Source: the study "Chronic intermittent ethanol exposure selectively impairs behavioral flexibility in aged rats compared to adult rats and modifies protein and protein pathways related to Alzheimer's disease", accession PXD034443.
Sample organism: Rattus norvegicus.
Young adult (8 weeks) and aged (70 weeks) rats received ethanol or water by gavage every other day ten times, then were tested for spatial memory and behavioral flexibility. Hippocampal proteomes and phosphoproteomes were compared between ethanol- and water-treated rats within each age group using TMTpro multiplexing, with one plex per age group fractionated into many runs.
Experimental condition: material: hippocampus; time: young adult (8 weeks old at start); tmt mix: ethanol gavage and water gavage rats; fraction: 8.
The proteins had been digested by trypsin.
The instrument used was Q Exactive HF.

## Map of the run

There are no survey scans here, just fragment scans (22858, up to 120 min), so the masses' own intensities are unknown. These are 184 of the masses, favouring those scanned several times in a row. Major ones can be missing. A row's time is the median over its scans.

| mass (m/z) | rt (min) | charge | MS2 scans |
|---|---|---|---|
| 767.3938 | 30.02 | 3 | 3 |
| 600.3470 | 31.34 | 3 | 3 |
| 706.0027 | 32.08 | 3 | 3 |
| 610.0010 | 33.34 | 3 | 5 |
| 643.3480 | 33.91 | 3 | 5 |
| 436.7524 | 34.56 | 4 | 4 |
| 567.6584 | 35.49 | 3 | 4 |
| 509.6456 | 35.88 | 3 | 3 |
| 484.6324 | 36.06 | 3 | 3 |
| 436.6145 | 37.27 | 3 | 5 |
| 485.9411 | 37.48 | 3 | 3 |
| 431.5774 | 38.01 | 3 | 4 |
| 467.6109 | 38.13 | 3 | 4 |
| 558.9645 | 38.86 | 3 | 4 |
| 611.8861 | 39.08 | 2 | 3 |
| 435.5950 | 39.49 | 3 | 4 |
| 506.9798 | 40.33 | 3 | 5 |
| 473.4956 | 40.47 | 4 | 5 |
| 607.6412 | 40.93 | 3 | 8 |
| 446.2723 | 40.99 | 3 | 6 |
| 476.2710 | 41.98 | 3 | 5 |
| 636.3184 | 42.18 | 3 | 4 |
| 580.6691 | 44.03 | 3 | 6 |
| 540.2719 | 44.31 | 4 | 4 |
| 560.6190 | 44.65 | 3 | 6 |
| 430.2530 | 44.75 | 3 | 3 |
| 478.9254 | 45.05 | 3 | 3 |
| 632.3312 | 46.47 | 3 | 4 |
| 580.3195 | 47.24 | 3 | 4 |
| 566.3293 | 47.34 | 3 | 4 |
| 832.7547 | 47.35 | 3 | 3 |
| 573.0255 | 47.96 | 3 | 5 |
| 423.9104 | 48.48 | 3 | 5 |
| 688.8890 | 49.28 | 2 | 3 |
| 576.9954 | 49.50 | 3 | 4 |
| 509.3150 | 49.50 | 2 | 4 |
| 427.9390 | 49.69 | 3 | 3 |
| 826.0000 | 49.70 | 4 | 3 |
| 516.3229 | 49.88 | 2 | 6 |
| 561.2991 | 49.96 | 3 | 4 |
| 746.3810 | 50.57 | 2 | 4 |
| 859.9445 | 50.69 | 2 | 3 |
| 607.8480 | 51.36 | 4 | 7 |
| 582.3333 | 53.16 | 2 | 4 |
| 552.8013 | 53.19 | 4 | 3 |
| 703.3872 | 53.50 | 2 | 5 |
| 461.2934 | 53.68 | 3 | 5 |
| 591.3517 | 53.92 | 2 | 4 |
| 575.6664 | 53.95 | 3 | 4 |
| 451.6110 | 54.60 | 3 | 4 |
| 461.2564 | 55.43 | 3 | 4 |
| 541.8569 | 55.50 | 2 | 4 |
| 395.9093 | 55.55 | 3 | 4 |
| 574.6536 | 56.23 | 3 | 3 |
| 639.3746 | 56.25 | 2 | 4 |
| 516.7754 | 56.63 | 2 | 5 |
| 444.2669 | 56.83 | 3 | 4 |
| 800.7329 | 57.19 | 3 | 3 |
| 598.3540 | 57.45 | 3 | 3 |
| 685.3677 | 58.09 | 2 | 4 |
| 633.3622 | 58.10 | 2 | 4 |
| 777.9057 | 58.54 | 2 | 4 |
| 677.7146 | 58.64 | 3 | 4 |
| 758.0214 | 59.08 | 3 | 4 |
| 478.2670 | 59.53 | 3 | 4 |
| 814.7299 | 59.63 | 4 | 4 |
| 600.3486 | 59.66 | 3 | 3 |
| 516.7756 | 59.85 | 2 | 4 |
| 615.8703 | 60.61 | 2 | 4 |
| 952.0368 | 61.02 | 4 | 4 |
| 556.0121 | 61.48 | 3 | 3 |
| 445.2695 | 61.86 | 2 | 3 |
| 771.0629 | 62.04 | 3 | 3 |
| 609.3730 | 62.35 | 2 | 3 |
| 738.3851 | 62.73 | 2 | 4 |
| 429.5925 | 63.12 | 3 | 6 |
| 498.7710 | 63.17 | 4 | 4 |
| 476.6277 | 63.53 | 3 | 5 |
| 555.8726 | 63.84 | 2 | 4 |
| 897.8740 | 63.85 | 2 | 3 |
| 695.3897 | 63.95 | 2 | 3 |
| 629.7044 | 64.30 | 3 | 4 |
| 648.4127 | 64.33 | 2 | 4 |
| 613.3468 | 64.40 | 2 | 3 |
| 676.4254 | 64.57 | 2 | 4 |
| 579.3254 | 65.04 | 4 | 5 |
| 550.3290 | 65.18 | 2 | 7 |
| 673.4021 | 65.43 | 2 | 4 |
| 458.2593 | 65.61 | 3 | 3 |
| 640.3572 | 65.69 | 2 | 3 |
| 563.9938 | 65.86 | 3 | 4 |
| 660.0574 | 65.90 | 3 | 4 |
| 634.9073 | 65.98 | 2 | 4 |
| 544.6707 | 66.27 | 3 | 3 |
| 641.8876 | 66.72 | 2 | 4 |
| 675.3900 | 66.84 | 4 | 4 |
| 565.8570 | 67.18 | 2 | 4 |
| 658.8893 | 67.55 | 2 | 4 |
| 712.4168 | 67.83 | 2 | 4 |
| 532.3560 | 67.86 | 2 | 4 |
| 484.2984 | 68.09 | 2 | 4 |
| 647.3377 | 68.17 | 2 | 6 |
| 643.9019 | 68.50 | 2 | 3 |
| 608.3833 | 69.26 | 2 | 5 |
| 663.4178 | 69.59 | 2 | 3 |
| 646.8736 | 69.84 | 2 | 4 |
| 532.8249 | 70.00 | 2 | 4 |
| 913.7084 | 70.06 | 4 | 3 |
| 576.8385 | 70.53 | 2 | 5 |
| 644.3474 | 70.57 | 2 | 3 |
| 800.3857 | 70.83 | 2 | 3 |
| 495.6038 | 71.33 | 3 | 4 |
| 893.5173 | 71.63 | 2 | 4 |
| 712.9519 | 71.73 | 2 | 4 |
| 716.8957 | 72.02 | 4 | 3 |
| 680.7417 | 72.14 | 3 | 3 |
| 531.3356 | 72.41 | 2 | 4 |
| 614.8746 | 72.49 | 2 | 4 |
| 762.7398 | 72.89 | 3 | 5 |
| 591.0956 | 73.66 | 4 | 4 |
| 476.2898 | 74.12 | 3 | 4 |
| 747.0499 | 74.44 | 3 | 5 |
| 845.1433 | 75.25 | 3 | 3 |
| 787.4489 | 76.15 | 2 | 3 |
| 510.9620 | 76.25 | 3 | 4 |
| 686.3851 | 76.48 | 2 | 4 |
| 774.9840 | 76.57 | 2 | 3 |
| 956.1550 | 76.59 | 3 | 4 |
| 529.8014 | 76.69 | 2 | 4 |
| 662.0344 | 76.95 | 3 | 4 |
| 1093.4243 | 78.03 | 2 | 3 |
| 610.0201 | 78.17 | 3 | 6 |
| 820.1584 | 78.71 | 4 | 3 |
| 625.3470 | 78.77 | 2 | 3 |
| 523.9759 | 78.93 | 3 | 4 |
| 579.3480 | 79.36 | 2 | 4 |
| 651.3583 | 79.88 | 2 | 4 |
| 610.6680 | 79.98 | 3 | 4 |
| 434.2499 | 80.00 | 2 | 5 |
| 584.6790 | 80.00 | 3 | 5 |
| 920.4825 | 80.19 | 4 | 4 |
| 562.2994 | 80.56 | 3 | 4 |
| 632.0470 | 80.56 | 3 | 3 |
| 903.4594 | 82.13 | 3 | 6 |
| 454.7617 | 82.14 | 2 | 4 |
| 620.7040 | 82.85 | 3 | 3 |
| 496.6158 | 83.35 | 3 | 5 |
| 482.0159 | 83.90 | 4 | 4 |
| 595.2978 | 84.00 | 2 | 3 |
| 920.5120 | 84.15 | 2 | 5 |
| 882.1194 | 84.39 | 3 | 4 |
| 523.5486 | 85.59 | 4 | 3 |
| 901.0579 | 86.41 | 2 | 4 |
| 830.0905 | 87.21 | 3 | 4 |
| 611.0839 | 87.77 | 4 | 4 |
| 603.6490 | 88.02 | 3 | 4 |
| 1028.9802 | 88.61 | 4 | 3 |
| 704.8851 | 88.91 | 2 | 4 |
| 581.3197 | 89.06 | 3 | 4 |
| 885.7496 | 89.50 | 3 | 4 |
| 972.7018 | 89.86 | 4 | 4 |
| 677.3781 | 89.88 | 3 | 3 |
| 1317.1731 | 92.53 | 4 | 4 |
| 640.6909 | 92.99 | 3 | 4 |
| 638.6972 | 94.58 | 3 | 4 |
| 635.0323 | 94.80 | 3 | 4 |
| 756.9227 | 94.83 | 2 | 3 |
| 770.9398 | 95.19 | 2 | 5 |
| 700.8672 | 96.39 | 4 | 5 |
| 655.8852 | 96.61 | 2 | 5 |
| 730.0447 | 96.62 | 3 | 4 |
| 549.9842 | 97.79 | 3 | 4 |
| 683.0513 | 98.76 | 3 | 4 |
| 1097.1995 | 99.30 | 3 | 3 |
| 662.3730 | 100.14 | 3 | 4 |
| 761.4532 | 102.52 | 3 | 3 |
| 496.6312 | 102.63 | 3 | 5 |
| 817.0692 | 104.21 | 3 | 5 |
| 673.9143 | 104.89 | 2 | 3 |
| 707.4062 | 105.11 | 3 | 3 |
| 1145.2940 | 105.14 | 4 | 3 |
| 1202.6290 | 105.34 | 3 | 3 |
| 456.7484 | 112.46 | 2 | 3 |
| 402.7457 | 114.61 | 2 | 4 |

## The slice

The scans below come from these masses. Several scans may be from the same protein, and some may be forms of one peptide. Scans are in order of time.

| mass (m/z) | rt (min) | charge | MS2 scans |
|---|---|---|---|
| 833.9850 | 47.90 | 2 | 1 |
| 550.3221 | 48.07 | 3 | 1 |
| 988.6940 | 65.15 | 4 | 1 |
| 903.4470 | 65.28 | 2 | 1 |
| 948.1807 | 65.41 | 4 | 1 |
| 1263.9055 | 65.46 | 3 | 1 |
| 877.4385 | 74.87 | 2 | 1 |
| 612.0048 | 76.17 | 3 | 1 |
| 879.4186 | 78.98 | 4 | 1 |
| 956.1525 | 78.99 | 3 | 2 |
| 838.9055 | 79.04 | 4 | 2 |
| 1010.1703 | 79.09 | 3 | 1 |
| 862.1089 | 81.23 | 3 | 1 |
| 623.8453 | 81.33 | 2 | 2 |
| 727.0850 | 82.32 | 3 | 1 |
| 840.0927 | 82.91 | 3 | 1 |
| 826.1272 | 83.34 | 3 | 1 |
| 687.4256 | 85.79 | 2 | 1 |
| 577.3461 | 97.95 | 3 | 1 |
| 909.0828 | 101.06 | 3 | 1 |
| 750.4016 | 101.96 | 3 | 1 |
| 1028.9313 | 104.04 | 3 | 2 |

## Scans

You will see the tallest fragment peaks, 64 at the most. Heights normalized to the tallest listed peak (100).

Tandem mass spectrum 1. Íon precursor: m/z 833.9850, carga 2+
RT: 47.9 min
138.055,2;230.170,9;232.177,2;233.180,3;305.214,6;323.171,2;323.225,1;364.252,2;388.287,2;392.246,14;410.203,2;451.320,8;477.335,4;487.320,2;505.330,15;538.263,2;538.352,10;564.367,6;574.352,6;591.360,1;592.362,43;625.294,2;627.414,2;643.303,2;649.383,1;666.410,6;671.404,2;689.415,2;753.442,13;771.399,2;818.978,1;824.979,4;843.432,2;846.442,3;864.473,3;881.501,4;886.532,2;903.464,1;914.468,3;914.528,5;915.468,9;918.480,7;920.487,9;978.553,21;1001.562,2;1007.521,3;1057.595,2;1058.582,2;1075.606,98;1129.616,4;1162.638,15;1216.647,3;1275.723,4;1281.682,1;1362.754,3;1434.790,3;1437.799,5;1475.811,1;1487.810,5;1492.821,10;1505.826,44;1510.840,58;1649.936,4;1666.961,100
Suggested sequence: [+304.2071]-SLSPPQSQSK[+304.2071]
Estimated confidence: secure, 99%
Source protein: BAR/IMD domain-containing adapter protein 2 (Baiap2, Q6GMN2)
Peak assignments: [(305.21, "intact tag"), (323.17, "internal PPQ"), (364.25, "a1"), (392.25, "b1"), (410.20, "internal SPPQ"), (451.32, "y1"), (477.34, "a2"), (487.32, "b2-H2O"), (505.33, "b2"), (538.26, "internal PPQSQ"), (538.35, "y2"), (564.37, "a3"), (574.35, "b3-H2O"), (592.36, "b3"), (625.29, "internal PPQSQS"), (649.38, "y3-NH3"), (666.41, "y3"), (671.40, "b4-H2O"), (689.42, "b4"), (753.44, "y4"), (824.98, "precursor-H2O++"), (864.47, "y5-NH3"), (881.50, "y5"), (886.53, "a6"), (914.53, "b6"), (978.55, "y6"), (1001.56, "b7"), (1057.60, "y7-H2O"), (1058.58, "y7-NH3"), (1075.61, "y7"), (1129.62, "b8"), (1162.64, "y8"), (1216.65, "b9"), (1275.72, "y9"), (1666.96, "precursor")]

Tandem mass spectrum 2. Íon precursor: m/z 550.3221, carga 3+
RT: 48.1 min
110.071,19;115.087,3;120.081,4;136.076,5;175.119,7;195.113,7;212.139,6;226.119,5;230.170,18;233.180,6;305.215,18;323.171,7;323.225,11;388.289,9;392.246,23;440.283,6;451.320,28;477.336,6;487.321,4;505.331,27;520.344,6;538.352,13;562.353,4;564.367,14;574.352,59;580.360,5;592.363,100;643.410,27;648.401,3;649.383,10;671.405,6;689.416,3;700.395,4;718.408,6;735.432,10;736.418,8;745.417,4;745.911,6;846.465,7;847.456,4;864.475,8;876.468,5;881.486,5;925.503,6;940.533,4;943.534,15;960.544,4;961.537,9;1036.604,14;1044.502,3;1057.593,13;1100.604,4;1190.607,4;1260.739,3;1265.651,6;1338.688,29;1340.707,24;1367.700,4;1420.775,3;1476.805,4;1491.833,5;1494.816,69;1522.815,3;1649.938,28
Relative to scan 1, this peptide measures about 18.01 Da lighter. Recurring here: that scan's b1, b2, b3, b4, y1 and y2. Moved by the same mass: that scan's y4 to 735.43, y6 to 960.54, y7 to 1057.59.
Suggested sequence: [+304.2071]-SLSPPQS[-18.0106]QSK[+304.2071]
Estimated confidence: probable, 90%
Source protein: BAR/IMD domain-containing adapter protein 2 (Baiap2, Q6GMN2)
Peak assignments: [(195.11, "internal PP"), (226.12, "internal PQ"), (305.22, "intact tag"), (323.17, "internal PPQ"), (392.25, "b1"), (451.32, "y1"), (477.34, "a2"), (487.32, "b2-H2O"), (505.33, "b2"), (520.34, "y2-H2O"), (538.35, "y2"), (564.37, "a3"), (574.35, "b3-H2O"), (592.36, "b3"), (648.40, "y3-H2O"), (649.38, "y3-NH3"), (671.41, "b4-H2O"), (689.42, "b4"), (718.41, "y4-NH3"), (735.43, "y4"), (846.47, "y5-NH3"), (960.54, "y6"), (1057.59, "y7")]

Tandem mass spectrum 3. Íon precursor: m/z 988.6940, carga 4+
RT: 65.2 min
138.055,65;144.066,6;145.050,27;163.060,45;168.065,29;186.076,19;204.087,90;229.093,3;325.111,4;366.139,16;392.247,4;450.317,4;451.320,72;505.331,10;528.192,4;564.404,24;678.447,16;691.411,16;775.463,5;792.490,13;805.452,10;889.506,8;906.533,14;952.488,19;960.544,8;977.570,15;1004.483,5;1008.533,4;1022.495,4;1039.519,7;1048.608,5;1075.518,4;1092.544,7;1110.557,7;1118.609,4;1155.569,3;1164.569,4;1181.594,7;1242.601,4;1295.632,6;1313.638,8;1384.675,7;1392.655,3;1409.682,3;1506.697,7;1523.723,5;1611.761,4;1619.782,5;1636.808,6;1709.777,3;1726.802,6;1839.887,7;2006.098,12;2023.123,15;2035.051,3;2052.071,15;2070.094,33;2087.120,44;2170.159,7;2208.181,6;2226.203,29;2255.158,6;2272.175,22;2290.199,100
Suggested sequence: [+304.2071]-SLWN[+1864.6342]M[+15.9949]SAANNNIK[+304.2071]
Estimated confidence: probable, 90%
Source protein: Oligodendrocyte-myelin glycoprotein (Omg, F7EYB9)
Peak assignments: [(138.06, "oxonium HexNAc fragment"), (144.07, "oxonium HexNAc fragment"), (168.07, "oxonium HexNAc-2H2O"), (186.08, "oxonium HexNAc-H2O"), (204.09, "oxonium HexNAc"), (229.09, "internal NN"), (366.14, "oxonium HexHexNAc"), (392.25, "b1"), (451.32, "y1"), (505.33, "b2"), (528.19, "oxonium Hex2HexNAc"), (564.40, "y2"), (678.45, "y3"), (691.41, "b3"), (775.46, "y4-NH3"), (792.49, "y4"), (805.45, "b4"), (889.51, "y5-NH3"), (906.53, "y5"), (952.49, "b5"), (960.54, "y6-NH3"), (977.57, "y6"), (1022.50, "b6-NH3"), (1039.52, "b6"), (1048.61, "y7"), (1092.54, "b7-H2O"), (1110.56, "b7"), (1118.61, "y8-NH3"), (1164.57, "b8-NH3"), (1181.59, "b8"), (1295.63, "b9"), (1392.66, "b10-NH3"), (1409.68, "b10"), (1506.70, "b11-NH3"), (1523.72, "b11"), (1619.78, "b12-NH3"), (1636.81, "b12"), (2087.12, "Y0"), (2290.20, "Y1")]

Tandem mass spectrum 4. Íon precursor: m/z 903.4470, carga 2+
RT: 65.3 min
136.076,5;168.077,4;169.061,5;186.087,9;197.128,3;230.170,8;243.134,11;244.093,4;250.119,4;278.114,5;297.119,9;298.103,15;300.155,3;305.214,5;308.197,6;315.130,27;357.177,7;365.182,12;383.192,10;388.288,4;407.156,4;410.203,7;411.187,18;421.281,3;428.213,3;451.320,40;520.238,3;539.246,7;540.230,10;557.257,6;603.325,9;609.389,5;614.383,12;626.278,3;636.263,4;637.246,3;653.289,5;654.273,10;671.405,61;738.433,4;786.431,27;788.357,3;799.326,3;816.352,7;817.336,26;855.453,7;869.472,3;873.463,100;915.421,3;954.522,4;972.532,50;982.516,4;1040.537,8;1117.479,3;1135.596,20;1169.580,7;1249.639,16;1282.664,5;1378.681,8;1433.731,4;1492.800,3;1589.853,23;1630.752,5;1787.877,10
Suggested sequence: QGELENYVSDGYK[+304.2071]
Estimated confidence: secure, 99%
Source protein: BAR/IMD domain-containing adapter protein 2 (Baiap2, Q6GMN2)
Peak assignments: [(136.08, "imm. Y"), (168.08, "b2-H2O"), (169.06, "b2-NH3"), (186.09, "b2"), (243.13, "internal EL"), (244.09, "internal EN"), (250.12, "internal NY-CO"), (278.11, "internal NY"), (297.12, "b3-H2O"), (298.10, "b3-NH3"), (300.16, "internal GEL"), (305.21, "intact tag"), (315.13, "b3"), (357.18, "internal LEN"), (407.16, "internal ENY"), (410.20, "b4-H2O"), (411.19, "b4-NH3"), (428.21, "b4"), (451.32, "y1"), (520.24, "internal LENY"), (539.25, "b5-H2O"), (540.23, "b5-NH3"), (557.26, "b5"), (614.38, "y2"), (653.29, "b6-H2O"), (654.27, "b6-NH3"), (671.41, "y3"), (786.43, "y4"), (816.35, "b7-H2O"), (817.34, "b7-NH3"), (855.45, "y5-H2O"), (873.46, "y5"), (915.42, "b8-H2O"), (954.52, "y6-H2O"), (972.53, "y6"), (1117.48, "b10-H2O"), (1135.60, "y7"), (1249.64, "y8"), (1378.68, "y9")]

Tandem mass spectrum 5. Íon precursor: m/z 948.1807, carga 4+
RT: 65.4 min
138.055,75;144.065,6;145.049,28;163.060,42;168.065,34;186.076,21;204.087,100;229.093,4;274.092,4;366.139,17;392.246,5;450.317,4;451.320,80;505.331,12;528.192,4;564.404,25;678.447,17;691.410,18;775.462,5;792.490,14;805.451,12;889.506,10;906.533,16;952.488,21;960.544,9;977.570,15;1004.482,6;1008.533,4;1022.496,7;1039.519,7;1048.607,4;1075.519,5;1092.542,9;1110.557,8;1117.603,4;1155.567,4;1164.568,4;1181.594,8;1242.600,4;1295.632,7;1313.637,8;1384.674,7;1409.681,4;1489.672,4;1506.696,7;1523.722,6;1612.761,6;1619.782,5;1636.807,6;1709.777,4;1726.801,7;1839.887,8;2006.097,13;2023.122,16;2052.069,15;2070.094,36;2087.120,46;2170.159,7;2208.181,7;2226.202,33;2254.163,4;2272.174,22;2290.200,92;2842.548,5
Suggested sequence: [+304.2071]-SLWNM[+15.9949]SAANNNIK[+304.2071], glycosylated (about 1703 Da of glycan, composition uncertain)
Estimated confidence: probable, 90%
Source protein: Oligodendrocyte-myelin glycoprotein (Omg, F7EYB9)
Peak assignments: [(138.06, "oxonium HexNAc fragment"), (144.07, "oxonium HexNAc fragment"), (168.07, "oxonium HexNAc-2H2O"), (186.08, "oxonium HexNAc-H2O"), (204.09, "oxonium HexNAc"), (229.09, "internal NN"), (366.14, "oxonium HexHexNAc"), (392.25, "b1"), (451.32, "y1"), (505.33, "b2"), (528.19, "oxonium Hex2HexNAc"), (564.40, "y2"), (678.45, "y3"), (691.41, "b3"), (775.46, "y4-NH3"), (792.49, "y4"), (805.45, "b4"), (889.51, "y5-NH3"), (906.53, "y5"), (952.49, "b5"), (960.54, "y6-NH3"), (977.57, "y6"), (1022.50, "b6-NH3"), (1039.52, "b6"), (1048.61, "y7"), (1092.54, "b7-H2O"), (1110.56, "b7"), (1117.60, "b8-CH4SO"), (1164.57, "b8-NH3"), (1181.59, "b8"), (1295.63, "b9"), (1409.68, "b10"), (1506.70, "b11-NH3"), (1523.72, "b11"), (1619.78, "b12-NH3"), (1636.81, "b12"), (2087.12, "Y0"), (2290.20, "Y1")]

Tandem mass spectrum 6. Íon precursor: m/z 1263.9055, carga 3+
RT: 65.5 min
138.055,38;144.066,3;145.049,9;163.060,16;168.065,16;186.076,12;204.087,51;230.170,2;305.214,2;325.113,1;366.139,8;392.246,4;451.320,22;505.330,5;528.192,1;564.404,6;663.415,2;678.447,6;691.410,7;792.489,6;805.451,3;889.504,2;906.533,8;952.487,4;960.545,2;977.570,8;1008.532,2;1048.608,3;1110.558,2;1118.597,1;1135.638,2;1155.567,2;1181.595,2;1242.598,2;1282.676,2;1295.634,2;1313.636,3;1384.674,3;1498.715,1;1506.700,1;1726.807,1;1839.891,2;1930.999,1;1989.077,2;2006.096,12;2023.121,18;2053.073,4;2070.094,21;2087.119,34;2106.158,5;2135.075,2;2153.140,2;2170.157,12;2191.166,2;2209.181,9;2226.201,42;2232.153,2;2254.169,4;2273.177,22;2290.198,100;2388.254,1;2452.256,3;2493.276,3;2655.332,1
Suggested sequence: [+304.2071]-SLWN[+1702.5813]M[+15.9949]SAANNNIK[+304.2071]
Estimated confidence: probable, 90%
Source protein: Oligodendrocyte-myelin glycoprotein (Omg, F7EYB9)
Peak assignments: [(138.06, "oxonium HexNAc fragment"), (144.07, "oxonium HexNAc fragment"), (168.07, "oxonium HexNAc-2H2O"), (186.08, "oxonium HexNAc-H2O"), (204.09, "oxonium HexNAc"), (305.21, "intact tag"), (366.14, "oxonium HexHexNAc"), (392.25, "b1"), (451.32, "y1"), (505.33, "b2"), (528.19, "oxonium Hex2HexNAc"), (564.40, "y2"), (663.42, "a3"), (678.45, "y3"), (691.41, "b3"), (792.49, "y4"), (805.45, "b4"), (889.50, "y5-NH3"), (906.53, "y5"), (952.49, "b5"), (960.55, "y6-NH3"), (977.57, "y6"), (1048.61, "y7"), (1110.56, "b7"), (1135.64, "y8"), (1181.60, "b8"), (1282.68, "y9"), (1295.63, "b9"), (1506.70, "b11-NH3"), (2087.12, "Y0"), (2290.20, "Y1"), (2493.28, "Y2"), (2655.33, "Y3")]

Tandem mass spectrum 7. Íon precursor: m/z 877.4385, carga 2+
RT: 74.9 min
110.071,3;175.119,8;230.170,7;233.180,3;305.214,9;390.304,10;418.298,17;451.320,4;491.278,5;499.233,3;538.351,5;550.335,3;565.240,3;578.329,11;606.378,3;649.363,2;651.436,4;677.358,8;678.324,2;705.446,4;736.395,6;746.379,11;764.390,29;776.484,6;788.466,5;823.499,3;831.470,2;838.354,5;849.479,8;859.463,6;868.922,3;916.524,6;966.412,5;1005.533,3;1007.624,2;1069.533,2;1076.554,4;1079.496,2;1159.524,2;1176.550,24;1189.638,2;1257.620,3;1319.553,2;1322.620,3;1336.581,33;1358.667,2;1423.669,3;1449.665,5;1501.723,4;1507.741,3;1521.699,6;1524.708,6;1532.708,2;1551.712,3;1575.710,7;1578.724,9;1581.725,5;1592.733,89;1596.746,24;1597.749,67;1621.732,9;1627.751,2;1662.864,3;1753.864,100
Suggested sequence: [+304.2071]-IC[+57.0215]PLQC[+57.0215]IC[+57.0215]TER
Estimated confidence: secure, 99%
Source protein: Oligodendrocyte-myelin glycoprotein (Omg, F7EYB9)
Peak assignments: [(175.12, "y1"), (305.21, "intact tag"), (390.30, "a1"), (418.30, "b1"), (499.23, "internal C[+57.0215]PLQ"), (550.34, "a2"), (565.24, "y4"), (578.33, "b2"), (678.32, "y5"), (788.47, "b4"), (838.35, "y6"), (868.92, "precursor-NH3++"), (916.52, "b5"), (966.41, "y7"), (1076.55, "b6"), (1079.50, "y8"), (1159.52, "y9-NH3"), (1176.55, "y9"), (1189.64, "b7"), (1319.55, "y10-NH3"), (1336.58, "y10"), (1753.86, "precursor")]

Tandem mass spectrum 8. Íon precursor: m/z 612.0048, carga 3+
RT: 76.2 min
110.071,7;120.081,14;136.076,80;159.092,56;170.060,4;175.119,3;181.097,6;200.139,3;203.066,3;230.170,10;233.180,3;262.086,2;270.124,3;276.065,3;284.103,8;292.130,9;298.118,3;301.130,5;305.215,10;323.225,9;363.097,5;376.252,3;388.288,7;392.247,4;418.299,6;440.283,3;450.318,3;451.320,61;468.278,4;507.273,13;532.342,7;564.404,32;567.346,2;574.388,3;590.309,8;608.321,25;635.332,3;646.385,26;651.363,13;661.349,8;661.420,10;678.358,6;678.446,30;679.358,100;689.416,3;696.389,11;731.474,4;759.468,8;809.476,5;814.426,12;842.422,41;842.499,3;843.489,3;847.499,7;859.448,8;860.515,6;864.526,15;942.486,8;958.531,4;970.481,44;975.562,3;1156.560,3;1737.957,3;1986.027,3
Suggested sequence: [+304.2071]-SDTAYQWNLK[+304.2071]
Estimated confidence: secure, 99%
Source protein: Oligodendrocyte-myelin glycoprotein (Omg, F7EYB9)
Peak assignments: [(136.08, "imm. Y"), (159.09, "imm. W"), (292.13, "internal YQ"), (301.13, "internal WN"), (305.22, "intact tag"), (392.25, "b1"), (451.32, "y1"), (507.27, "b2"), (564.40, "y2"), (590.31, "b3-H2O"), (608.32, "b3"), (651.36, "a4"), (661.35, "b4-H2O"), (661.42, "y3-NH3"), (678.45, "y3"), (679.36, "b4"), (814.43, "a5"), (842.42, "b5"), (847.50, "y4-NH3"), (864.53, "y4"), (942.49, "a6"), (970.48, "b6"), (975.56, "y5-NH3"), (1156.56, "b7")]

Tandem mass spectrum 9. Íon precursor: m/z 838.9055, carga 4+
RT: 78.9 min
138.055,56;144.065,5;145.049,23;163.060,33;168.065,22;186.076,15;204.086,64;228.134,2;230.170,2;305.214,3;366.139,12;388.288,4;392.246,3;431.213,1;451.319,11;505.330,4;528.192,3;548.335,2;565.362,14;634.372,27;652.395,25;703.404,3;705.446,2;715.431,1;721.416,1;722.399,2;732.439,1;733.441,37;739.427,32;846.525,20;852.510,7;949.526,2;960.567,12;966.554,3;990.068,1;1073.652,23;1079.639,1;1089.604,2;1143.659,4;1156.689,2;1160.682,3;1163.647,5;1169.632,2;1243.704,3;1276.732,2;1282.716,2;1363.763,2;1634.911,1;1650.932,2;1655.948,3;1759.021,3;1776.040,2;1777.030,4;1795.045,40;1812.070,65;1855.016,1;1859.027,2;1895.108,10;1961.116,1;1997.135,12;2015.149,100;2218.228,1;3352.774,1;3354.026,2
Suggested sequence: [+304.2071]-SLEVLN[+1540.5285]LSSNK[+304.2071]
Estimated confidence: probable, 90%
Source protein: Oligodendrocyte-myelin glycoprotein (Omg, F7EYB9)
Peak assignments: [(138.06, "oxonium HexNAc fragment"), (144.07, "oxonium HexNAc fragment"), (168.07, "oxonium HexNAc-2H2O"), (186.08, "oxonium HexNAc-H2O"), (204.09, "oxonium HexNAc"), (228.13, "internal LN"), (305.21, "intact tag"), (366.14, "oxonium HexHexNAc"), (392.25, "b1"), (451.32, "y1"), (505.33, "b2"), (528.19, "oxonium Hex2HexNAc"), (548.34, "y2-NH3"), (565.36, "y2"), (634.37, "b3"), (652.40, "y3"), (705.45, "a4"), (715.43, "b4-H2O"), (721.42, "y4-H2O"), (722.40, "y4-NH3"), (733.44, "b4"), (739.43, "y4"), (846.53, "b5"), (852.51, "y5"), (949.53, "y6-NH3"), (960.57, "b6"), (966.55, "y6"), (1073.65, "b7"), (1079.64, "y7"), (1143.66, "b8-NH3"), (1160.68, "b8"), (1812.07, "Y0"), (2015.15, "Y1"), (2218.23, "Y2")]

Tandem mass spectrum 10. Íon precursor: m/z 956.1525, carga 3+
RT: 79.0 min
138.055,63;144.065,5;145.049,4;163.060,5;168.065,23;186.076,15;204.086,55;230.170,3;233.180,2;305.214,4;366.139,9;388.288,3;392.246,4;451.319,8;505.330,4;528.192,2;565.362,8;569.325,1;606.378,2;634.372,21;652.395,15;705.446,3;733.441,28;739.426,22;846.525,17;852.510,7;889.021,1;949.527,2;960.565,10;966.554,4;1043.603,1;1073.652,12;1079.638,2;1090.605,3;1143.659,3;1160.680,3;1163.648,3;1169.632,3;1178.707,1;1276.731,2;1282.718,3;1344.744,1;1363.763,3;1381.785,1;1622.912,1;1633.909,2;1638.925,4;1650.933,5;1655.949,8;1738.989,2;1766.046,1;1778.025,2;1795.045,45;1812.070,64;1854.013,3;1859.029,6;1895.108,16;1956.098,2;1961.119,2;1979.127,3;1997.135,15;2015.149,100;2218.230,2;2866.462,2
Suggested sequence: [+304.2071]-SLEVLN[+1054.3700]LSSNK[+304.2071]
Estimated confidence: probable, 90%
Source protein: Oligodendrocyte-myelin glycoprotein (Omg, F7EYB9)
Peak assignments: [(138.06, "oxonium HexNAc fragment"), (144.07, "oxonium HexNAc fragment"), (168.07, "oxonium HexNAc-2H2O"), (186.08, "oxonium HexNAc-H2O"), (204.09, "oxonium HexNAc"), (305.21, "intact tag"), (366.14, "oxonium HexHexNAc"), (392.25, "b1"), (451.32, "y1"), (505.33, "b2"), (528.19, "oxonium Hex2HexNAc"), (565.36, "y2"), (606.38, "a3"), (634.37, "b3"), (652.40, "y3"), (705.45, "a4"), (733.44, "b4"), (739.43, "y4"), (846.53, "b5"), (852.51, "y5"), (949.53, "y6-NH3"), (960.57, "b6"), (966.55, "y6"), (1073.65, "b7"), (1079.64, "y7"), (1143.66, "b8-NH3"), (1160.68, "b8"), (1178.71, "y8"), (1344.74, "b10-NH3"), (1812.07, "Y0"), (2015.15, "Y1"), (2218.23, "Y2")]

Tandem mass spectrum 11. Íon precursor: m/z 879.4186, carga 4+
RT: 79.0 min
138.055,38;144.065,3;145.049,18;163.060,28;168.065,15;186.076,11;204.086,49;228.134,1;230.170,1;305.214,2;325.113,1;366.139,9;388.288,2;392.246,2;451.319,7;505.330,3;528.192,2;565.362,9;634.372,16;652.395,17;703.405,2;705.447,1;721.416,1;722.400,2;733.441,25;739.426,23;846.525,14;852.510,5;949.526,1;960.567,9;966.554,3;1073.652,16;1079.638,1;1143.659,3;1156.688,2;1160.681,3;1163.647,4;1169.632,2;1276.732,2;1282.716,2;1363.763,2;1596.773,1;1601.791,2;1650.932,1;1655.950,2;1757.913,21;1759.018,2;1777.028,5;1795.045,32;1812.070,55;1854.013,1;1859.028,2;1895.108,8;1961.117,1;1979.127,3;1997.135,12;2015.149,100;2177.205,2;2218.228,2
Suggested sequence: [+304.2071]-SLEVLN[+1702.5813]LSSNK[+304.2071]
Estimated confidence: probable, 90%
Source protein: Oligodendrocyte-myelin glycoprotein (Omg, F7EYB9)
Peak assignments: [(138.06, "oxonium HexNAc fragment"), (144.07, "oxonium HexNAc fragment"), (168.07, "oxonium HexNAc-2H2O"), (186.08, "oxonium HexNAc-H2O"), (204.09, "oxonium HexNAc"), (228.13, "internal LN"), (305.21, "intact tag"), (366.14, "oxonium HexHexNAc"), (392.25, "b1"), (451.32, "y1"), (505.33, "b2"), (528.19, "oxonium Hex2HexNAc"), (565.36, "y2"), (634.37, "b3"), (652.40, "y3"), (705.45, "a4"), (721.42, "y4-H2O"), (722.40, "y4-NH3"), (733.44, "b4"), (739.43, "y4"), (846.53, "b5"), (852.51, "y5"), (949.53, "y6-NH3"), (960.57, "b6"), (966.55, "y6"), (1073.65, "b7"), (1079.64, "y7"), (1143.66, "b8-NH3"), (1160.68, "b8"), (1812.07, "Y0"), (2015.15, "Y1"), (2218.23, "Y2")]

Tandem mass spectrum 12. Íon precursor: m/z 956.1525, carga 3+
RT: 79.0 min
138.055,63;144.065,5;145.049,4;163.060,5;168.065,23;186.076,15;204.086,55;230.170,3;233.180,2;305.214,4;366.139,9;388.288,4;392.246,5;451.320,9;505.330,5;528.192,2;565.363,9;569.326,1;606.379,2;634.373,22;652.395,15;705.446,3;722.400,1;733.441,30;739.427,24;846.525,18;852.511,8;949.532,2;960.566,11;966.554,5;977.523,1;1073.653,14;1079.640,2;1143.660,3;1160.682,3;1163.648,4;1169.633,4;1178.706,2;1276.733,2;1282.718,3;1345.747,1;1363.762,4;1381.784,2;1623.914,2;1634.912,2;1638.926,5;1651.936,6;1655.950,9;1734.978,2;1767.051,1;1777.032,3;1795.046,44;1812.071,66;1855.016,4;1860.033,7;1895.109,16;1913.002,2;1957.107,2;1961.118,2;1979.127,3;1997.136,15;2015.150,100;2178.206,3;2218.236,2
Suggested sequence: [+304.2071]-SLEVLN[+1054.3700]LSSNK[+304.2071]
Estimated confidence: probable, 90%
Source protein: Oligodendrocyte-myelin glycoprotein (Omg, F7EYB9)
Peak assignments: [(138.06, "oxonium HexNAc fragment"), (144.07, "oxonium HexNAc fragment"), (168.07, "oxonium HexNAc-2H2O"), (186.08, "oxonium HexNAc-H2O"), (204.09, "oxonium HexNAc"), (305.21, "intact tag"), (366.14, "oxonium HexHexNAc"), (392.25, "b1"), (451.32, "y1"), (505.33, "b2"), (528.19, "oxonium Hex2HexNAc"), (565.36, "y2"), (606.38, "a3"), (634.37, "b3"), (652.40, "y3"), (705.45, "a4"), (722.40, "y4-NH3"), (733.44, "b4"), (739.43, "y4"), (846.53, "b5"), (852.51, "y5"), (949.53, "y6-NH3"), (960.57, "b6"), (966.55, "y6"), (1073.65, "b7"), (1079.64, "y7"), (1143.66, "b8-NH3"), (1160.68, "b8"), (1178.71, "y8"), (1812.07, "Y0"), (2015.15, "Y1"), (2218.24, "Y2")]

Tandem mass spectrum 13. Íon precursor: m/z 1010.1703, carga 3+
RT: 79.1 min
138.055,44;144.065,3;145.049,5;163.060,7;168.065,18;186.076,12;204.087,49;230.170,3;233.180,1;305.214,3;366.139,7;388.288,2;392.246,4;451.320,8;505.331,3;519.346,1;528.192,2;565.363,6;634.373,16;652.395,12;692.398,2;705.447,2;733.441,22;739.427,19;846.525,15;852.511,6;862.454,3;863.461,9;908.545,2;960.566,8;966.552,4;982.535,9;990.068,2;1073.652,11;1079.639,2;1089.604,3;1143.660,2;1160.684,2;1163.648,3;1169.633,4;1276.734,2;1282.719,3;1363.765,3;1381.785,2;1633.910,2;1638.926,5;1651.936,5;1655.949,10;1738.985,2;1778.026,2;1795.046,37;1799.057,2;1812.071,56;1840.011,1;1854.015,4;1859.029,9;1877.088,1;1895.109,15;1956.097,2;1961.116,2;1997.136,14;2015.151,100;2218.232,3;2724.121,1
Suggested sequence: [+304.2071]-SLEVLN[+1216.4229]LSSNK[+304.2071]
Estimated confidence: probable, 90%
Source protein: Oligodendrocyte-myelin glycoprotein (Omg, F7EYB9)
Peak assignments: [(138.06, "oxonium HexNAc fragment"), (144.07, "oxonium HexNAc fragment"), (168.07, "oxonium HexNAc-2H2O"), (186.08, "oxonium HexNAc-H2O"), (204.09, "oxonium HexNAc"), (305.21, "intact tag"), (366.14, "oxonium HexHexNAc"), (392.25, "b1"), (451.32, "y1"), (505.33, "b2"), (528.19, "oxonium Hex2HexNAc"), (565.36, "y2"), (634.37, "b3"), (652.40, "y3"), (705.45, "a4"), (733.44, "b4"), (739.43, "y4"), (846.53, "b5"), (852.51, "y5"), (960.57, "b6"), (966.55, "y6"), (1073.65, "b7"), (1079.64, "y7"), (1143.66, "b8-NH3"), (1160.68, "b8"), (1812.07, "Y0"), (2015.15, "Y1"), (2218.23, "Y2")]

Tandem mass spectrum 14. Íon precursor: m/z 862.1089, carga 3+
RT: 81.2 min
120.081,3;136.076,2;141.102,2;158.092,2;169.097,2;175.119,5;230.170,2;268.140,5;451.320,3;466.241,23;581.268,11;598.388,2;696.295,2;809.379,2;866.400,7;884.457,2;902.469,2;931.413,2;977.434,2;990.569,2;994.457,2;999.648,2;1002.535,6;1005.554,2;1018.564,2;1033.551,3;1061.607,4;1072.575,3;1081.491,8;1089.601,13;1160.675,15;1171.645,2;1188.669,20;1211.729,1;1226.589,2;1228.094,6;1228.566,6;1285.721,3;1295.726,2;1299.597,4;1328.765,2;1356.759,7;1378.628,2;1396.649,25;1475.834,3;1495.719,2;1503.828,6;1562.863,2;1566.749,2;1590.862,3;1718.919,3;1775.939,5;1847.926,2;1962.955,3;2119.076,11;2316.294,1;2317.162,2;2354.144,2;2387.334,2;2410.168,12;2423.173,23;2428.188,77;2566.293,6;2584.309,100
Suggested sequence: [+304.2071]-Q[-17.0265]RPYSVAVPAFSQGLDDYGAR
Estimated confidence: favoured, 70%
Source protein: BAR/IMD domain-containing adapter protein 2 (Baiap2, Q6GMN2), if the peptide is right
Peak assignments: [(120.08, "imm. F"), (136.08, "imm. Y"), (141.10, "internal PA-CO"), (158.09, "y1-NH3"), (169.10, "internal PA"), (175.12, "y1"), (466.24, "y4"), (581.27, "y5"), (696.30, "y6"), (809.38, "y7"), (866.40, "y8"), (902.47, "b5-NH3"), (977.43, "y9-NH3"), (990.57, "a6"), (994.46, "y9"), (1002.54, "b16++"), (1018.56, "b6"), (1061.61, "a7"), (1072.58, "b7-NH3"), (1081.49, "y10"), (1089.60, "b7"), (1160.68, "a8"), (1171.65, "b8-NH3"), (1188.67, "b8"), (1228.57, "y11"), (1285.72, "b9"), (1299.60, "y12"), (1328.77, "a10"), (1356.76, "b10"), (1378.63, "y13-H2O"), (1396.65, "y13"), (1475.83, "a11"), (1495.72, "y14"), (1503.83, "b11"), (1562.86, "a12"), (1566.75, "y15"), (1590.86, "b12"), (1718.92, "b13"), (1775.94, "b14"), (2119.08, "b17"), (2584.31, "precursor")]

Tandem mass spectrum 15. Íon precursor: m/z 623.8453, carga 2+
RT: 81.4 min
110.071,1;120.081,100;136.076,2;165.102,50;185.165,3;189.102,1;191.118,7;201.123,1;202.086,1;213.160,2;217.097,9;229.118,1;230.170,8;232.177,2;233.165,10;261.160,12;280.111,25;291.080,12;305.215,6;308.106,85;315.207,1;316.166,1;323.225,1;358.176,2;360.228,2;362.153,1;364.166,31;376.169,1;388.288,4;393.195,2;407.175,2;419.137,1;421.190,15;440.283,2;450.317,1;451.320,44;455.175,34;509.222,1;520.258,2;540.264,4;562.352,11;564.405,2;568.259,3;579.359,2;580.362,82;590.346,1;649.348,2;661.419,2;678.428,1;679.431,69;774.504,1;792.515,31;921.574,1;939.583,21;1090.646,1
Suggested sequence: FC[+57.0215]FLVEK[+304.2071]
Estimated confidence: secure, 99%
Source protein: BAR/IMD domain-containing adapter protein 2 (Baiap2, Q6GMN2)
Peak assignments: [(120.08, "imm. F"), (185.17, "internal LV-CO"), (201.12, "internal VE-CO"), (213.16, "internal LV"), (229.12, "internal VE"), (233.17, "internal FL-CO"), (261.16, "internal FL"), (280.11, "a2"), (305.22, "intact tag"), (308.11, "b2"), (360.23, "internal FLV"), (421.19, "internal C[+57.0215]FL"), (451.32, "y1"), (455.18, "b3"), (520.26, "internal C[+57.0215]FLV"), (540.26, "a4"), (562.35, "y2-H2O"), (568.26, "b4"), (580.36, "y2"), (661.42, "y3-H2O"), (679.43, "y3"), (774.50, "y4-H2O"), (792.52, "y4"), (921.57, "y5-H2O"), (939.58, "y5")]

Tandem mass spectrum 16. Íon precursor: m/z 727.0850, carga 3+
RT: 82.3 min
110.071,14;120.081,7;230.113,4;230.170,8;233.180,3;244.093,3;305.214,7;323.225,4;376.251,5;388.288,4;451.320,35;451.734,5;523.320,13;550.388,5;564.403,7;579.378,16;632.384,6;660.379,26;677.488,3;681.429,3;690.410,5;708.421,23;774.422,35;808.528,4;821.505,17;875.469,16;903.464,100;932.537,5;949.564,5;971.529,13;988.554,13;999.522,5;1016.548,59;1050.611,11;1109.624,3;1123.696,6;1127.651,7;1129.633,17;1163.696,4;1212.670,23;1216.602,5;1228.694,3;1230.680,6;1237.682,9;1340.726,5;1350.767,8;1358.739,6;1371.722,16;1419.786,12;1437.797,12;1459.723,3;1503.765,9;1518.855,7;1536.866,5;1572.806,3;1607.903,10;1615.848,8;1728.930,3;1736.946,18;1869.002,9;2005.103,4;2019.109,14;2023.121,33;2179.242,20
Suggested sequence: [+304.2071]-AFHNELLTQLEQK[+304.2071]
Estimated confidence: secure, 99%
Source protein: BAR/IMD domain-containing adapter protein 2 (Baiap2, Q6GMN2)
Peak assignments: [(110.07, "imm. H"), (120.08, "imm. F"), (230.11, "internal TQ"), (244.09, "internal NE"), (305.21, "intact tag"), (376.25, "b1"), (451.32, "y1"), (523.32, "b2"), (579.38, "y2"), (632.38, "a3"), (660.38, "b3"), (690.41, "y3-H2O"), (708.42, "y3"), (774.42, "b4"), (821.51, "y4"), (875.47, "a5"), (903.46, "b5"), (932.54, "y5-NH3"), (949.56, "y5"), (988.55, "a6"), (999.52, "b6-NH3"), (1016.55, "b6"), (1050.61, "y6"), (1129.63, "b7"), (1163.70, "y7"), (1212.67, "b8-H2O"), (1230.68, "b8"), (1340.73, "b9-H2O"), (1358.74, "b9"), (1728.93, "b12"), (2179.24, "precursor")]

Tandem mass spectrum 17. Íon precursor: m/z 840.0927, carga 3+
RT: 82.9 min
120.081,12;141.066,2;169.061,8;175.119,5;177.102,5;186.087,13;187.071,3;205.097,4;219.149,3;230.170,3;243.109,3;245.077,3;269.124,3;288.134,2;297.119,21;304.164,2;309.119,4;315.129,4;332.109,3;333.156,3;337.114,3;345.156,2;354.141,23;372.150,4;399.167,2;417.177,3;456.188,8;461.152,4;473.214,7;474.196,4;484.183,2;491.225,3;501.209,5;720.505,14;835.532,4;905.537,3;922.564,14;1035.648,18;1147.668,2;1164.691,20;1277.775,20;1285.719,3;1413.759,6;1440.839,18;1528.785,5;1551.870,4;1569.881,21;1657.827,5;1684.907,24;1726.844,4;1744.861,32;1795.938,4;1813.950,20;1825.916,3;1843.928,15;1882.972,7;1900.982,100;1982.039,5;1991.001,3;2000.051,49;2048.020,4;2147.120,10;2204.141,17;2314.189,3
Suggested sequence: EGQGFVSEDEYLEISDIK[+304.2071]R
Estimated confidence: secure, 99%
Source protein: Opioid-binding protein/cell adhesion molecule (Opcml, P32736)
Peak assignments: [(120.08, "imm. F"), (169.06, "b2-H2O"), (175.12, "y1"), (177.10, "internal GF-CO"), (186.09, "internal GQ"), (187.07, "b2"), (205.10, "internal GF"), (243.11, "internal GQG"), (245.08, "internal ED"), (297.12, "b3-H2O"), (304.16, "internal GFV"), (315.13, "b3"), (332.11, "internal SED"), (333.16, "internal QGF"), (354.14, "b4-H2O"), (372.15, "b4"), (461.15, "internal SEDE"), (501.21, "b5-H2O"), (720.51, "y3"), (835.53, "y4"), (905.54, "y5-NH3"), (922.56, "y5"), (1035.65, "y6"), (1147.67, "y7-NH3"), (1164.69, "y7"), (1277.78, "y8"), (1440.84, "y9"), (1551.87, "y10-H2O"), (1569.88, "y10"), (1684.91, "y11"), (1795.94, "y12-H2O"), (1813.95, "y12"), (1882.97, "y13-H2O"), (1900.98, "y13"), (1982.04, "y14-H2O"), (2000.05, "y14"), (2147.12, "y15"), (2204.14, "y16"), (2314.19, "y17-H2O")]

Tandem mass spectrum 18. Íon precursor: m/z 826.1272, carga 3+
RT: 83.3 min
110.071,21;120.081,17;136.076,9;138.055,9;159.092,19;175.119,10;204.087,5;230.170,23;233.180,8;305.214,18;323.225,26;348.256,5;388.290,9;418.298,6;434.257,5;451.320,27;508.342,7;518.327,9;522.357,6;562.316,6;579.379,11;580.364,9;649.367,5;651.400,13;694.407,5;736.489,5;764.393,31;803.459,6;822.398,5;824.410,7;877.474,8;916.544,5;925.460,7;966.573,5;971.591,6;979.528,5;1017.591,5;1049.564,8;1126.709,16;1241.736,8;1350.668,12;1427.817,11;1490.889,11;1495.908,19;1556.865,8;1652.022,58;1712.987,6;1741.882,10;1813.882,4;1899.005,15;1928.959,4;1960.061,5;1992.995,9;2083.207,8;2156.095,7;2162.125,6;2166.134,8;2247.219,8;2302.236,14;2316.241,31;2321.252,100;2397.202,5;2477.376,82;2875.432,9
Suggested sequence: [+304.2071]-GGVMDITAWDK[+304.2071]DAGK[+304.2071]
Estimated confidence: secure, 99%
Source protein: Multiple C2 and transmembrane domain-containing protein 1 (Mctp1, D4ABL6)
Peak assignments: [(159.09, "imm. W"), (305.21, "intact tag"), (451.32, "y1"), (508.34, "y2"), (518.33, "b3"), (579.38, "y3"), (649.37, "b4"), (694.41, "y4"), (764.39, "b5"), (877.47, "b6"), (1049.56, "b8"), (1126.71, "y5"), (1241.74, "y6"), (1350.67, "b10"), (1427.82, "y7"), (1712.99, "y10")]

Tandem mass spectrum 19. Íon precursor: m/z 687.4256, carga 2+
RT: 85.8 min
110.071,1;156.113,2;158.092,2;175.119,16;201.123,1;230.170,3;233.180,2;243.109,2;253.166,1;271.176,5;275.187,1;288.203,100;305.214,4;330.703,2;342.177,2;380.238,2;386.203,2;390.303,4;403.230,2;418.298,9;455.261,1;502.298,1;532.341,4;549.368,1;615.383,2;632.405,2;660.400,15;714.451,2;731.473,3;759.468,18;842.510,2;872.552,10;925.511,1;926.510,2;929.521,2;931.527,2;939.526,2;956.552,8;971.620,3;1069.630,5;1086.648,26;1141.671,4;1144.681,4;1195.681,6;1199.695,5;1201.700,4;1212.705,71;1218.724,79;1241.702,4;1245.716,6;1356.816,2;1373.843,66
Suggested sequence: [+304.2071]-LNQVIVDIR
Estimated confidence: secure, 99%
Source protein: Anillin, actin binding protein (Anln, A0A8I6AE50)
Peak assignments: [(158.09, "y1-NH3"), (175.12, "y1"), (243.11, "internal NQ"), (271.18, "y2-NH3"), (288.20, "y2"), (305.21, "intact tag"), (342.18, "internal NQV"), (386.20, "y3-NH3"), (390.30, "a1"), (403.23, "y3"), (418.30, "b1"), (455.26, "internal NQVI"), (502.30, "y4"), (532.34, "b2"), (615.38, "y5"), (632.41, "a3"), (660.40, "b3"), (714.45, "y6"), (731.47, "a4"), (759.47, "b4"), (842.51, "y7"), (872.55, "b5"), (939.53, "y8-NH3"), (956.55, "y8"), (971.62, "b6"), (1069.63, "b7-NH3"), (1086.65, "b7"), (1373.84, "precursor")]

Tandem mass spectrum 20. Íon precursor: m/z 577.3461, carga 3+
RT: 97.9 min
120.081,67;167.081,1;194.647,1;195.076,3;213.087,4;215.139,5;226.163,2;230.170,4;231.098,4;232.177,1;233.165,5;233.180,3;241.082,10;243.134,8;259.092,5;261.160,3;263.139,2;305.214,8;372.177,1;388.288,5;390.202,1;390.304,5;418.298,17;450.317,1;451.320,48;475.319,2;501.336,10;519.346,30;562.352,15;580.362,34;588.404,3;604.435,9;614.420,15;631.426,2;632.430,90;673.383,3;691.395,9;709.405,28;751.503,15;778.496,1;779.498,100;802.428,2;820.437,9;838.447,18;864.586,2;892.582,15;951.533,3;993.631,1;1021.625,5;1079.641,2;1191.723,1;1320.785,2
Suggested sequence: [+304.2071]-ITLFLEEEK[+304.2071]
Estimated confidence: secure, 99%
Source protein: Anillin, actin binding protein (Anln, A0A8I6AE50)
Peak assignments: [(120.08, "imm. F"), (215.14, "internal TL"), (226.16, "y1++"), (231.10, "internal EE-CO"), (233.17, "internal LF-CO"), (241.08, "internal EE-H2O"), (243.13, "internal LE"), (259.09, "internal EE"), (261.16, "internal LF"), (305.21, "intact tag"), (372.18, "internal LEE"), (390.20, "internal FLE"), (390.30, "a1"), (418.30, "b1"), (451.32, "y1"), (501.34, "b2-H2O"), (519.35, "b2"), (562.35, "y2-H2O"), (580.36, "y2"), (604.44, "a3"), (614.42, "b3-H2O"), (632.43, "b3"), (691.40, "y3-H2O"), (709.41, "y3"), (751.50, "a4"), (779.50, "b4"), (820.44, "y4-H2O"), (838.45, "y4"), (864.59, "a5"), (892.58, "b5"), (951.53, "y5"), (993.63, "a6"), (1021.63, "b6")]

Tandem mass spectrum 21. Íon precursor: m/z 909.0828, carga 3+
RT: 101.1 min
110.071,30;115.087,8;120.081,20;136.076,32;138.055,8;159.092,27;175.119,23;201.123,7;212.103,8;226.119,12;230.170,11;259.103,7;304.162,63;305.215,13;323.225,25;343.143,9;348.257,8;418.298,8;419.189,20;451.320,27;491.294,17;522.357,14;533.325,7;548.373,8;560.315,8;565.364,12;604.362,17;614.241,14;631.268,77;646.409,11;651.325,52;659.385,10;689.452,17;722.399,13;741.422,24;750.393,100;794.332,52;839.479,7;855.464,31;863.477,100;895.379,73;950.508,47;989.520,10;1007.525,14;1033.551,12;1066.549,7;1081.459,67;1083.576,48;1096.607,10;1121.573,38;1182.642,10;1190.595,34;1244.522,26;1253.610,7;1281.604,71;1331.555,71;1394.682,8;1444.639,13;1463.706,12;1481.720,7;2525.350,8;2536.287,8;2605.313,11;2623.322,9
Suggested sequence: [+304.2071]-WC[+57.0215]VLSGNC[+57.0215]ISYWTYPDDER
Estimated confidence: secure, 99%
Source protein: Anillin, actin binding protein (Anln, A0A8I6AE50)
Peak assignments: [(136.08, "imm. Y"), (159.09, "imm. W"), (175.12, "y1"), (201.12, "internal LS"), (259.10, "internal SGN"), (304.16, "y2"), (305.22, "intact tag"), (419.19, "y3"), (491.29, "b1"), (614.24, "y5-NH3"), (631.27, "y5"), (651.33, "b2"), (722.40, "a3"), (750.39, "b3"), (794.33, "y6"), (863.48, "b4"), (895.38, "y7"), (950.51, "b5"), (989.52, "b6-H2O"), (1007.53, "b6"), (1081.46, "y8"), (1121.57, "b7"), (1244.52, "y9"), (1253.61, "a8"), (1281.60, "b8"), (1331.56, "y10"), (1394.68, "b9"), (1444.64, "y11"), (1463.71, "b10-H2O"), (1481.72, "b10")]

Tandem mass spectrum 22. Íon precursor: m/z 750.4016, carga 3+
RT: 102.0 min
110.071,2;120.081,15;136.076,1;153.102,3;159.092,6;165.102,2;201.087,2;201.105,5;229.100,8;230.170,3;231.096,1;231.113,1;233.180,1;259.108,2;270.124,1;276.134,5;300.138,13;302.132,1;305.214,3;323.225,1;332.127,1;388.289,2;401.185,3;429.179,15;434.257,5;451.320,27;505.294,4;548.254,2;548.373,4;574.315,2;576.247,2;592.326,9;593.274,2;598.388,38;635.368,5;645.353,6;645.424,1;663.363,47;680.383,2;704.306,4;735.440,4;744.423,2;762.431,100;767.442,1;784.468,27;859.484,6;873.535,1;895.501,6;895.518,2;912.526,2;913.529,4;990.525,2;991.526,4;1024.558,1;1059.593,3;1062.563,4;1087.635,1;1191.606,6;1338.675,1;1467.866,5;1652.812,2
Suggested sequence: [+304.2071]-EASAVPMAEFQWFK[+304.2071]
Estimated confidence: secure, 99%
Source protein: Opioid-binding protein/cell adhesion molecule (Opcml, P32736)
Peak assignments: [(120.08, "imm. F"), (159.09, "imm. W"), (201.09, "internal AE"), (201.11, "internal PM-CO"), (229.10, "internal PM"), (276.13, "internal FQ"), (300.14, "internal PMA"), (305.21, "intact tag"), (332.13, "internal MAE"), (429.18, "internal PMAE"), (434.26, "b1"), (451.32, "y1"), (505.29, "b2"), (574.32, "b3-H2O"), (576.25, "internal PMAEF"), (592.33, "b3"), (598.39, "y2"), (635.37, "a4"), (645.35, "b4-H2O"), (663.36, "b4"), (704.31, "internal PMAEFQ"), (744.42, "b5-H2O"), (762.43, "b5"), (767.44, "y3-NH3"), (784.47, "y3"), (859.48, "b6"), (895.50, "y4-NH3"), (912.53, "y4"), (990.53, "b7"), (1059.59, "y5")]

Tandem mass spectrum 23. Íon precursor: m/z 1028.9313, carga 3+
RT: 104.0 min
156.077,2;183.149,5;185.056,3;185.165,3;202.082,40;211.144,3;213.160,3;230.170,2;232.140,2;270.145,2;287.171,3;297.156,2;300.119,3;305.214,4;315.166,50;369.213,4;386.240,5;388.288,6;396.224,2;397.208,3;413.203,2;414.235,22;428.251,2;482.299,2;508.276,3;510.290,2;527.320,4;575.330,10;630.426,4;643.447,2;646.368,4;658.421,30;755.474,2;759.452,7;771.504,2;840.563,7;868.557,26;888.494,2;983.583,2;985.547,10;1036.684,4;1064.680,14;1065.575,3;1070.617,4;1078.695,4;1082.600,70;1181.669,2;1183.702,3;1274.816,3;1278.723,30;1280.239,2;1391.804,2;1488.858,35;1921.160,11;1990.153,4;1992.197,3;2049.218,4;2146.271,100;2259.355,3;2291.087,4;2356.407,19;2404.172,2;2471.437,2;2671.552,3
Suggested sequence: SNLVISDPIPGAK[+304.2071]PLPVPPELAPFVGR
Estimated confidence: secure, 99%
Source protein: BAR/IMD domain-containing adapter protein 2 (Baiap2, Q6GMN2)
Peak assignments: [(183.15, "internal PI-CO"), (185.06, "b2-NH3"), (185.17, "internal LV-CO"), (202.08, "b2"), (211.14, "internal PI"), (213.16, "internal LV"), (232.14, "y2"), (287.17, "a3"), (297.16, "b3-H2O"), (300.12, "internal SDP"), (305.21, "intact tag"), (315.17, "b3"), (386.24, "a4"), (396.22, "b4-H2O"), (397.21, "b4-NH3"), (413.20, "internal ISDP"), (414.24, "b4"), (508.28, "internal PPELA"), (510.29, "b5-NH3"), (527.32, "b5"), (575.33, "y5"), (643.45, "internal K[+304.2071]PL"), (646.37, "y6"), (658.42, "internal PGAK[+304.2071]"), (755.47, "internal PGAK[+304.2071]P"), (759.45, "y7"), (868.56, "internal PIPGAK[+304.2071]"), (888.49, "y8"), (985.55, "y9"), (1065.58, "y10-NH3"), (1082.60, "y10"), (1181.67, "y11"), (1278.72, "y12"), (1391.80, "y13"), (1488.86, "y14"), (1921.16, "y15"), (1992.20, "y16"), (2049.22, "y17"), (2146.27, "y18"), (2259.36, "y19"), (2356.41, "y20"), (2471.44, "y21"), (2671.55, "y23")]

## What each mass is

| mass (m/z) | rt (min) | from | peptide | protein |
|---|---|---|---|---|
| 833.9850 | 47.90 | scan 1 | [+304.2071]-SLSPPQSQSK[+304.2071] | Baiap2 |
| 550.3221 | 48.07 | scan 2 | [+304.2071]-SLSPPQS[-18.0106]QSK[+304.2071] | Baiap2 |
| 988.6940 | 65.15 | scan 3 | [+304.2071]-SLWN[+1864.6342]M[+15.9949]SAANNNIK[+304.2071] | Omg |
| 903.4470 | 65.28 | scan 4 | QGELENYVSDGYK[+304.2071] | Baiap2 |
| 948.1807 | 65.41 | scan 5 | [+304.2071]-SLWNM[+15.9949]SAANNNIK[+304.2071], glycosylated (about 1703 Da of glycan, composition uncertain) | Omg |
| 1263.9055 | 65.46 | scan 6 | [+304.2071]-SLWN[+1702.5813]M[+15.9949]SAANNNIK[+304.2071] | Omg |
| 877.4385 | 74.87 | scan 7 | [+304.2071]-IC[+57.0215]PLQC[+57.0215]IC[+57.0215]TER | Omg |
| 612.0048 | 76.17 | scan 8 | [+304.2071]-SDTAYQWNLK[+304.2071] | Omg |
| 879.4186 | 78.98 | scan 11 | [+304.2071]-SLEVLN[+1702.5813]LSSNK[+304.2071] | Omg |
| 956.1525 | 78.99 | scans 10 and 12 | [+304.2071]-SLEVLN[+1054.3700]LSSNK[+304.2071] | Omg |
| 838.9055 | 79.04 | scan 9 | [+304.2071]-SLEVLN[+1540.5285]LSSNK[+304.2071] | Omg |
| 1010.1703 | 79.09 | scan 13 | [+304.2071]-SLEVLN[+1216.4229]LSSNK[+304.2071] | Omg |
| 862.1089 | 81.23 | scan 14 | [+304.2071]-Q[-17.0265]RPYSVAVPAFSQGLDDYGAR (uncertain) | Baiap2, if the peptide is right |
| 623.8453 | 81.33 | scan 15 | FC[+57.0215]FLVEK[+304.2071] | Baiap2 |
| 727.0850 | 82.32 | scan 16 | [+304.2071]-AFHNELLTQLEQK[+304.2071] | Baiap2 |
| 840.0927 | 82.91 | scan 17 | EGQGFVSEDEYLEISDIK[+304.2071]R | Opcml |
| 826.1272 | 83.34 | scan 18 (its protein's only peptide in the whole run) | [+304.2071]-GGVMDITAWDK[+304.2071]DAGK[+304.2071] | Mctp1 (rests on one peptide) |
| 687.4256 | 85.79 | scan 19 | [+304.2071]-LNQVIVDIR | Anln |
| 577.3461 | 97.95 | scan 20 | [+304.2071]-ITLFLEEEK[+304.2071] | Anln |
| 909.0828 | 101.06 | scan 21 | [+304.2071]-WC[+57.0215]VLSGNC[+57.0215]ISYWTYPDDER | Anln |
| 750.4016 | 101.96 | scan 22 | [+304.2071]-EASAVPMAEFQWFK[+304.2071] | Opcml |
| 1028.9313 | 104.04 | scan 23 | SNLVISDPIPGAK[+304.2071]PLPVPPELAPFVGR | Baiap2 |

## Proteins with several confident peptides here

- Scans 1, 2, 4, 15, 16 and 23: 5 peptides of BAR/IMD domain-containing adapter protein 2 (Baiap2, Q6GMN2). These scans cover residues 96-108, 172-184, 194-200, 264-290 and 324-333 of its 535 residues. Scan 14 may belong here too.
- Scans 3, 5, 6, 7, 8, 9, 10, 11, 12 and 13: 4 peptides of Oligodendrocyte-myelin glycoprotein (Omg, F7EYB9). These scans cover residues 28-38, 103-115, 120-129 and 150-160 of its 443 residues.
- Scans 17 and 22: 2 peptides of Opioid-binding protein/cell adhesion molecule (Opcml, P32736). These scans cover residues 176-194 and 245-258 of its 345 residues.
- Scans 19, 20 and 21: 3 peptides of Anillin, actin binding protein (Anln, A0A8I6AE50). These scans cover residues 512-520, 1016-1034 and 1112-1120 of its 1134 residues.